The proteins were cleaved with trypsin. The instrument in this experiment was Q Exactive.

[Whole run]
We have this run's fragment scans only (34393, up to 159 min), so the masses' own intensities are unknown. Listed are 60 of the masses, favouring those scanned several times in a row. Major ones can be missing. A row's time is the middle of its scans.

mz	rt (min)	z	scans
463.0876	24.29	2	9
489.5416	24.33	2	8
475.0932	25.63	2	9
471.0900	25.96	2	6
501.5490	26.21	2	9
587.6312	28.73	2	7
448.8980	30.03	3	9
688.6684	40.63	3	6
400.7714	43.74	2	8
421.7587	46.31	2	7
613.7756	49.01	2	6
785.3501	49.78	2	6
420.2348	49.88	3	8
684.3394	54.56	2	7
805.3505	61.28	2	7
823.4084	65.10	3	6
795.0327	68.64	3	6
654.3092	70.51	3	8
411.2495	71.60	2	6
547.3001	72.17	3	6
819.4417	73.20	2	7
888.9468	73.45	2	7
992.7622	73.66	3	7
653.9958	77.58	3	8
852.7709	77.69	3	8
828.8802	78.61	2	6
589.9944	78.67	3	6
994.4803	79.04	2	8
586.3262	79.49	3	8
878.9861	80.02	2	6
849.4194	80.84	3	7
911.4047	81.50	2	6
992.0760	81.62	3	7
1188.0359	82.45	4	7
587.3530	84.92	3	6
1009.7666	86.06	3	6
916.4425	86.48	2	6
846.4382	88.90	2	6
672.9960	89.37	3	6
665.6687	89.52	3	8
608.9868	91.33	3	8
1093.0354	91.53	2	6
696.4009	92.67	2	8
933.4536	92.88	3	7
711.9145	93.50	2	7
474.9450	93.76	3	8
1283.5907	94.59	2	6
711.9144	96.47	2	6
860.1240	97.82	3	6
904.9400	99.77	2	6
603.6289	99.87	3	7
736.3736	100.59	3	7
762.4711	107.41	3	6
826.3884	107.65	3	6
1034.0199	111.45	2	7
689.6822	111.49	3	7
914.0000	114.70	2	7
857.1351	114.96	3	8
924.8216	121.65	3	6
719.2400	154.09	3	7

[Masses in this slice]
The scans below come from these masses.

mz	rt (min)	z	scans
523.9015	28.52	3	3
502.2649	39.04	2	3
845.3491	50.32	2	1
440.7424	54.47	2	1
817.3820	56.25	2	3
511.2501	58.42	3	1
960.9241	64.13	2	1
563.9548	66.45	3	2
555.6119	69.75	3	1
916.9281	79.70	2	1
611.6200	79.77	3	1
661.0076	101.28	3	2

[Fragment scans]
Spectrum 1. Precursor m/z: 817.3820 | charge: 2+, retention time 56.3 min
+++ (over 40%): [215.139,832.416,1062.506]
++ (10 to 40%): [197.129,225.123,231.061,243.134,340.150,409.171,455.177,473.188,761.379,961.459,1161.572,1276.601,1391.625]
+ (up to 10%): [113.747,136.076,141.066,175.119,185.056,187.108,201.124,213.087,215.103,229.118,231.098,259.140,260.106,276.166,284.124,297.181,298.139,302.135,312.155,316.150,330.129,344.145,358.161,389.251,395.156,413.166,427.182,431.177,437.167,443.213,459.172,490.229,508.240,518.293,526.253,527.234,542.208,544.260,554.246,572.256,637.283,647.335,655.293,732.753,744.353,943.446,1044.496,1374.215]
Likeliest peptide: ELDDVTEANEELTR, probability 99%
Ions assigned:
175.119 → y(1)
187.108 → internal DV-CO
201.124 → internal VT
213.087 → internal TE-H2O
215.103 → internal DV
215.139 → a(2)
225.123 → b(2)-H2O
229.118 → internal LD
231.061 → internal DD
231.098 → internal TE
243.134 → b(2)
259.140 → y(2)-NH3
276.166 → y(2)
284.124 → internal TEA-H2O
298.139 → internal DVT-H2O
302.135 → internal TEA
316.150 → internal DVT
330.129 → internal DDV
340.150 → b(3)-H2O
344.145 → internal LDD
358.161 → b(3)
389.251 → y(3)
431.177 → internal DDVT
443.213 → internal LDDV
455.177 → b(4)-H2O
473.188 → b(4)
518.293 → y(4)
544.260 → a(5)
554.246 → b(5)-H2O
572.256 → b(5)
647.335 → y(5)
655.293 → b(6)-H2O
744.353 → y(6)-NH3
761.379 → y(6)
832.416 → y(7)
943.446 → y(8)-H2O
961.459 → y(8)
1044.496 → y(9)-H2O
1062.506 → y(9)
1161.572 → y(10)
1276.601 → y(11)
1391.625 → y(12)

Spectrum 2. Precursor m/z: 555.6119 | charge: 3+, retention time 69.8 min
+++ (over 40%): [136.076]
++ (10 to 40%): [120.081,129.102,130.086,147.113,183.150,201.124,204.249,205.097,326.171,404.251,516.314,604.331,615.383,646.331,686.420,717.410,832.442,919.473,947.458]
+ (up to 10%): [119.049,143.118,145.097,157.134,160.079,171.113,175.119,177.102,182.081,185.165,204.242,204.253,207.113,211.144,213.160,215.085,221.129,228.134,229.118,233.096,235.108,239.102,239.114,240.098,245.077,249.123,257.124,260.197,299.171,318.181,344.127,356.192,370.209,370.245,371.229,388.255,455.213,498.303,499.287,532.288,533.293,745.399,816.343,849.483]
Likeliest peptide: MTEPIDEYAVQQLK, probability 99%
Ions assigned:
129.102 → y(1)-H2O
130.086 → y(1)-NH3
136.076 → Imm-Y
143.118 → internal AV-CO
147.113 → y(1)
171.113 → internal AV
183.150 → internal PI-CO
201.124 → internal ID-CO
207.113 → internal YA-CO
211.144 → internal PI
215.085 → b(2)-H2O
228.134 → internal VQ
229.118 → internal ID
233.096 → b(2)
235.108 → internal YA
245.077 → internal DE
257.124 → internal QQ
260.197 → y(2)
299.171 → internal AVQ
326.171 → internal PID
344.127 → b(3)-H2O
356.192 → internal VQQ
370.209 → internal QQL
370.245 → y(3)-H2O
371.229 → y(3)-NH3
388.255 → y(3)
455.213 → internal EPID
498.303 → y(4)-H2O
499.287 → y(4)-NH3
516.314 → y(4)
615.383 → y(5)
686.420 → y(6)
816.343 → b(7)
849.483 → y(7)

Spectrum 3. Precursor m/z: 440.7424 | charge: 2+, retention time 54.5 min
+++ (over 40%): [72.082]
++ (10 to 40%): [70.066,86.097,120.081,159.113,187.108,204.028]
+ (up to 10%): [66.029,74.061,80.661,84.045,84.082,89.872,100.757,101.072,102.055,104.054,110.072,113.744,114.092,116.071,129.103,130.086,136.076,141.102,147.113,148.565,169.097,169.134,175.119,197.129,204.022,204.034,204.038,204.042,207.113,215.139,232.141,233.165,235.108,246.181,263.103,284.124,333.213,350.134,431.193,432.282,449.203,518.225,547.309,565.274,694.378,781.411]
Likeliest peptide: VSFDVSVK, probability 99%
Ions assigned:
72.082 → Imm-V
84.082 → Imm-K-NH3
120.081 → Imm-F
129.103 → y(1)-H2O
130.086 → y(1)-NH3
147.113 → y(1)
159.113 → a(2)
169.097 → b(2)-H2O
187.108 → b(2)
207.113 → internal SF-CO
235.108 → internal SF
246.181 → y(2)
263.103 → internal FD
333.213 → y(3)
350.134 → internal SFD
431.193 → b(4)-H2O
432.282 → y(4)
449.203 → b(4)
547.309 → y(5)
694.378 → y(6)
781.411 → y(7)

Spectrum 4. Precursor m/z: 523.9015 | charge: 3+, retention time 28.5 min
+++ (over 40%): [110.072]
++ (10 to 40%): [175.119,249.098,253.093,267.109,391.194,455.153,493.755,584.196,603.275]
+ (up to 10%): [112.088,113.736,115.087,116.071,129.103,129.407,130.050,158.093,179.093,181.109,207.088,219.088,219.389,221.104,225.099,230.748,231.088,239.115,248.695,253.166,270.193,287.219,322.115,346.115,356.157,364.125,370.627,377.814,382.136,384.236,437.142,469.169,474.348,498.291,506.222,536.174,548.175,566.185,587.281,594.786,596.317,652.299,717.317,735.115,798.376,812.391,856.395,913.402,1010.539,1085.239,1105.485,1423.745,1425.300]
Likeliest peptide: (+42.01)-SHDSDLRNPDSER, probability 99%
Ions assigned:
110.072 → Imm-H
112.088 → Imm-R-NH3
130.050 → b(1)
158.093 → y(1)-NH3
175.119 → y(1)
225.099 → internal HD-CO
239.115 → a(2)
249.098 → b(2)-H2O
253.093 → internal HD
267.109 → b(2)
270.193 → internal LR
364.125 → b(3)-H2O
382.136 → b(3)
384.236 → internal LRN
391.194 → y(3)
455.153 → internal HDSD
469.169 → b(4)
493.755 → y(8)++
506.222 → y(4)
566.185 → b(5)-H2O
584.196 → b(5)
594.786 → y(10)++
603.275 → y(5)
652.299 → y(11)++
717.317 → y(6)
856.395 → y(7)-NH3

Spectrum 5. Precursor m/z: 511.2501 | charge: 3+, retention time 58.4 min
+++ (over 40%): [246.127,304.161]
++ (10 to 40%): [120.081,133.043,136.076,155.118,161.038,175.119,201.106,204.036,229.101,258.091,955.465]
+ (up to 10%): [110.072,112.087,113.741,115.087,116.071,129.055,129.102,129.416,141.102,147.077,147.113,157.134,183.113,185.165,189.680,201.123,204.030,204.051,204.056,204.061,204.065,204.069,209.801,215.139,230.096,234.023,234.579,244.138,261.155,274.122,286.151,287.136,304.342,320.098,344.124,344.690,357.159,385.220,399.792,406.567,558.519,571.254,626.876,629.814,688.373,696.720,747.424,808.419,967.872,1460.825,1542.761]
Likeliest peptide: C(+57.02)LPC(+57.02)VVDIRDER, probability 50%
Ions assigned:
112.087 → Imm-R-NH3
133.043 → a(1)
175.119 → y(1)
230.096 → internal PC(+57.02)-CO
246.127 → a(2)
258.091 → internal PC(+57.02)
274.122 → b(2)
286.151 → y(2)-H2O
287.136 → y(2)-NH3
304.161 → y(2)
344.690 → y(5)++
357.159 → internal PC(+57.02)V
385.220 → internal DIR
571.254 → internal PC(+57.02)VVD
629.814 → y(10)++
688.373 → y(5)

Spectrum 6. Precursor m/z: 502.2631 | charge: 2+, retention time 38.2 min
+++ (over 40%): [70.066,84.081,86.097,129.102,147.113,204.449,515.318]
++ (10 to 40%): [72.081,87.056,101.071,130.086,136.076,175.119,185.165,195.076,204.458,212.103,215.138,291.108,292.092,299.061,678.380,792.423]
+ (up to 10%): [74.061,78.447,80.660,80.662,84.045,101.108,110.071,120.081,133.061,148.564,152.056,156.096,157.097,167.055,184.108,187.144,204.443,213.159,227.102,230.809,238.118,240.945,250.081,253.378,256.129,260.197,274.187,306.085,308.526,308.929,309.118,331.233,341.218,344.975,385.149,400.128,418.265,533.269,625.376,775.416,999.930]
Likeliest peptide: NPNYPSAIK, probability 99%
Ions assigned:
70.066 → Imm-P
84.081 → Imm-K-NH3
86.097 → Imm-L/I
87.056 → a(1)
101.108 → Imm-K
129.102 → y(1)-H2O
130.086 → y(1)-NH3
136.076 → Imm-Y
147.113 → y(1)
184.108 → a(2)
195.076 → b(2)-NH3
212.103 → b(2)
238.118 → internal PSA-H2O
256.129 → internal PSA
260.197 → y(2)
309.118 → b(3)-NH3
331.233 → y(3)
418.265 → y(4)
515.318 → y(5)
678.380 → y(6)
792.423 → y(7)

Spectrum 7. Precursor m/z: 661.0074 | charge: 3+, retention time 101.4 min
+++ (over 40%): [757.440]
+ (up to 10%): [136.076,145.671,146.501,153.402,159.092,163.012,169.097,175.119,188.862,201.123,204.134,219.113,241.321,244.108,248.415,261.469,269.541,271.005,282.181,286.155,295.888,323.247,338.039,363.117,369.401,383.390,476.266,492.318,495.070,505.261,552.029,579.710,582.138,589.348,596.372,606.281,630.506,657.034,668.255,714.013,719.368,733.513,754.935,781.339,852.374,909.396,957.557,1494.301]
Likeliest peptide: FAMC(+57.02)SALAATSLPALVMAR, probability 99%
Ions assigned:
169.097 → internal PA
175.119 → y(1)
201.123 → internal SL
219.113 → b(2)
282.181 → internal LPA
363.117 → internal AMC(+57.02)
476.266 → y(4)
589.348 → y(5)
668.255 → b(6)
757.440 → y(7)
781.339 → b(7)
852.374 → b(8)
957.557 → y(9)

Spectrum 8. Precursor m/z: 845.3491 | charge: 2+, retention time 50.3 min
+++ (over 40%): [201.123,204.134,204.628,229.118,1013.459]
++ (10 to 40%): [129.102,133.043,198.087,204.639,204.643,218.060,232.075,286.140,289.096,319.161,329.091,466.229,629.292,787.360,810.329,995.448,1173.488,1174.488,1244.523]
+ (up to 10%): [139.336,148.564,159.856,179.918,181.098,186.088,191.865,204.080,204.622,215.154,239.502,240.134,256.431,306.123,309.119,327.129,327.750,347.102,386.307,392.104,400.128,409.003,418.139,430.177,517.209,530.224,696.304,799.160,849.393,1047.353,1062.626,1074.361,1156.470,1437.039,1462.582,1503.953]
Likeliest peptide: VEGC(+57.02)AC(+57.02)PEGTYFDGK, probability 99%
Ions assigned:
129.102 → y(1)-H2O
133.043 → Imm-C(cam)
201.123 → a(2)
204.080 → internal C(+57.02)A-CO
204.134 → y(2)
218.060 → internal GC(+57.02)
229.118 → b(2)
232.075 → internal C(+57.02)A
286.140 → b(3)
289.096 → internal GC(+57.02)A
319.161 → y(3)
329.091 → internal EGC(+57.02)-H2O
347.102 → internal EGC(+57.02)
392.104 → internal C(+57.02)AC(+57.02)
418.139 → internal EGC(+57.02)A
466.229 → y(4)
517.209 → b(5)
629.292 → y(5)
787.360 → y(7)
995.448 → y(9)-H2O
1013.459 → y(9)
1156.470 → y(10)-NH3
1173.488 → y(10)
1244.523 → y(11)

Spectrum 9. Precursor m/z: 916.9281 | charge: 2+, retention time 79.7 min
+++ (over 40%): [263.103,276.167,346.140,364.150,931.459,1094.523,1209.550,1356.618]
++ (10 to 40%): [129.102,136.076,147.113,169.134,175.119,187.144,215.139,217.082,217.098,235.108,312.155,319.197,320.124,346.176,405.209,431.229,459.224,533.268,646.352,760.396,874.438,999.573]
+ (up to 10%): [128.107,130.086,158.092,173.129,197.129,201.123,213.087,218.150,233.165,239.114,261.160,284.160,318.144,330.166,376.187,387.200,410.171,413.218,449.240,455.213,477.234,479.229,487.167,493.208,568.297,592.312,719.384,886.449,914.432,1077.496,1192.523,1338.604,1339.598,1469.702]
Likeliest peptide: FDTIFDYGNNLQETR, probability 99%
Ions assigned:
136.076 → Imm-Y
158.092 → y(1)-NH3
175.119 → y(1)
187.144 → internal TI-CO
197.129 → internal TI-H2O
215.139 → internal TI
217.082 → internal DT
233.165 → internal IF-CO
235.108 → a(2)
261.160 → internal IF
263.103 → b(2)
276.167 → y(2)
312.155 → internal DTI-H2O
330.166 → internal DTI
346.140 → b(3)-H2O
364.150 → b(3)
376.187 → internal IFD
387.200 → y(3)-H2O
405.209 → y(3)
449.240 → a(4)
459.224 → b(4)-H2O
477.234 → b(4)
533.268 → y(4)
646.352 → y(5)
760.396 → y(6)
874.438 → y(7)
914.432 → y(8)-NH3
931.459 → y(8)
1077.496 → y(9)-NH3
1094.523 → y(9)
1192.523 → y(10)-NH3
1209.550 → y(10)
1338.604 → y(11)-H2O
1339.598 → y(11)-NH3
1356.618 → y(11)
1469.702 → y(12)

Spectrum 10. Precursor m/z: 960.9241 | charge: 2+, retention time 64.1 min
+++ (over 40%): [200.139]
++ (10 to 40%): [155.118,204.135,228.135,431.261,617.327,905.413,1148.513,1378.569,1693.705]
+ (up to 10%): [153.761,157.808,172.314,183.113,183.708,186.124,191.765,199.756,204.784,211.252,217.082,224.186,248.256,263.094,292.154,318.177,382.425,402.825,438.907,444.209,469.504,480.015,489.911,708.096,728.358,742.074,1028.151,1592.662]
Likeliest peptide: NITDVDDGWC(+57.02)QGELNGK, probability 99%
Ions assigned:
186.124 → y(2)-H2O
200.139 → a(2)
204.135 → y(2)
217.082 → internal TD
228.135 → b(2)
318.177 → y(3)
431.261 → y(4)
444.209 → b(4)
617.327 → y(6)
728.358 → y(7)-NH3
905.413 → y(8)
1148.513 → y(10)
1378.569 → y(12)
1592.662 → y(14)
1693.705 → y(15)

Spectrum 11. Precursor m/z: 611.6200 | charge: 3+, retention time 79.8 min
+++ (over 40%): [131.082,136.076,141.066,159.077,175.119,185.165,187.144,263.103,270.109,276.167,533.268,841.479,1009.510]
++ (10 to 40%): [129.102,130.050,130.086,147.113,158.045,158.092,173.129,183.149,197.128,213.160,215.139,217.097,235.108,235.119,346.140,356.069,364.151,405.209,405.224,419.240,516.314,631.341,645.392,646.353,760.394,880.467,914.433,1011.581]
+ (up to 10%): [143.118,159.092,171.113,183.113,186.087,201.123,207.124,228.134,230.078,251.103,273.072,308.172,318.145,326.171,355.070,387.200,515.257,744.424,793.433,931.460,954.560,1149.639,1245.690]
Same neutral mass as scan 9, in a different charge state and at about the same time. Recurring here: scan 9's b(3), y(1), y(2), y(3), y(4), y(5), y(6) and y(8).
Likeliest peptide: FDTIFDYGNNLQETR, probability 99%
Ions assigned:
136.076 → Imm-Y
158.092 → y(1)-NH3
175.119 → y(1)
235.108 → a(2)
263.103 → b(2)
276.167 → y(2)
346.140 → b(3)-H2O
364.151 → b(3)
387.200 → y(3)-H2O
405.209 → y(3)
515.257 → y(4)-H2O
533.268 → y(4)
646.353 → y(5)
760.394 → y(6)
914.433 → y(8)-NH3
931.460 → y(8)
Probable co-eluting peptide: VIESFNIPFR/2 at m/z 611.34, with b(2) 213.160, y(3) 419.240, y(6) 793.433, y(7) 880.467, y(8) 1009.510

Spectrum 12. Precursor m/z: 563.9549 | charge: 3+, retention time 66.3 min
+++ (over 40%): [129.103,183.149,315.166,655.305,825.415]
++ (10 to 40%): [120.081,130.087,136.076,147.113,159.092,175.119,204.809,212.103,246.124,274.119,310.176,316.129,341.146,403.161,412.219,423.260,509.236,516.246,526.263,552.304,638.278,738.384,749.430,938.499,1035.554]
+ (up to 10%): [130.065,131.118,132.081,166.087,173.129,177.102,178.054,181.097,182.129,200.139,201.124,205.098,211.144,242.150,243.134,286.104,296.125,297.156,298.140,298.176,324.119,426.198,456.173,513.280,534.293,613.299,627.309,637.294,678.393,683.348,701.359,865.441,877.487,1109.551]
Likeliest peptide: KADPNEPISWELYK, probability 99%
Ions assigned:
129.103 → y(1)-H2O
130.087 → y(1)-NH3
136.076 → Imm-Y
147.113 → y(1)
159.092 → Imm-W
173.129 → internal IS-CO
182.129 → b(2)-H2O
183.149 → internal PI-CO
200.139 → b(2)
201.124 → internal IS
211.144 → internal PI
212.103 → internal PN
243.134 → internal EL
246.124 → internal SW-CO
274.119 → internal SW
297.156 → b(3)-H2O
298.140 → b(3)-NH3
298.176 → internal PIS
310.176 → y(2)
315.166 → b(3)
316.129 → internal WE
341.146 → internal PNE
403.161 → internal SWE
412.219 → b(4)
423.260 → y(3)
456.173 → internal DPNE
509.236 → b(5)-NH3
516.246 → internal ISWE
526.263 → b(5)
534.293 → y(4)-H2O
552.304 → y(4)
613.299 → internal PISWE
627.309 → a(6)
637.294 → b(6)-H2O
638.278 → b(6)-NH3
655.305 → b(6)
738.384 → y(5)
825.415 → y(6)
865.441 → b(8)
938.499 → y(7)
1035.554 → y(8)

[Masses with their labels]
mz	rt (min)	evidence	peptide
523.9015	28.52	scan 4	(+42.01)-SHDSDLRNPDSER
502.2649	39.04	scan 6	NPNYPSAIK
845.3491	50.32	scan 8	VEGC(+57.02)AC(+57.02)PEGTYFDGK
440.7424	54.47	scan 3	VSFDVSVK
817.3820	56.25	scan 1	ELDDVTEANEELTR
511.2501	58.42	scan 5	C(+57.02)LPC(+57.02)VVDIRDER (uncertain)
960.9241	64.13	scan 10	NITDVDDGWC(+57.02)QGELNGK
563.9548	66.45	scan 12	KADPNEPISWELYK
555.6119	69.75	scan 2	MTEPIDEYAVQQLK
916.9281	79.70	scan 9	FDTIFDYGNNLQETR
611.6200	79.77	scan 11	FDTIFDYGNNLQETR
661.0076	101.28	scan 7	FAMC(+57.02)SALAATSLPALVMAR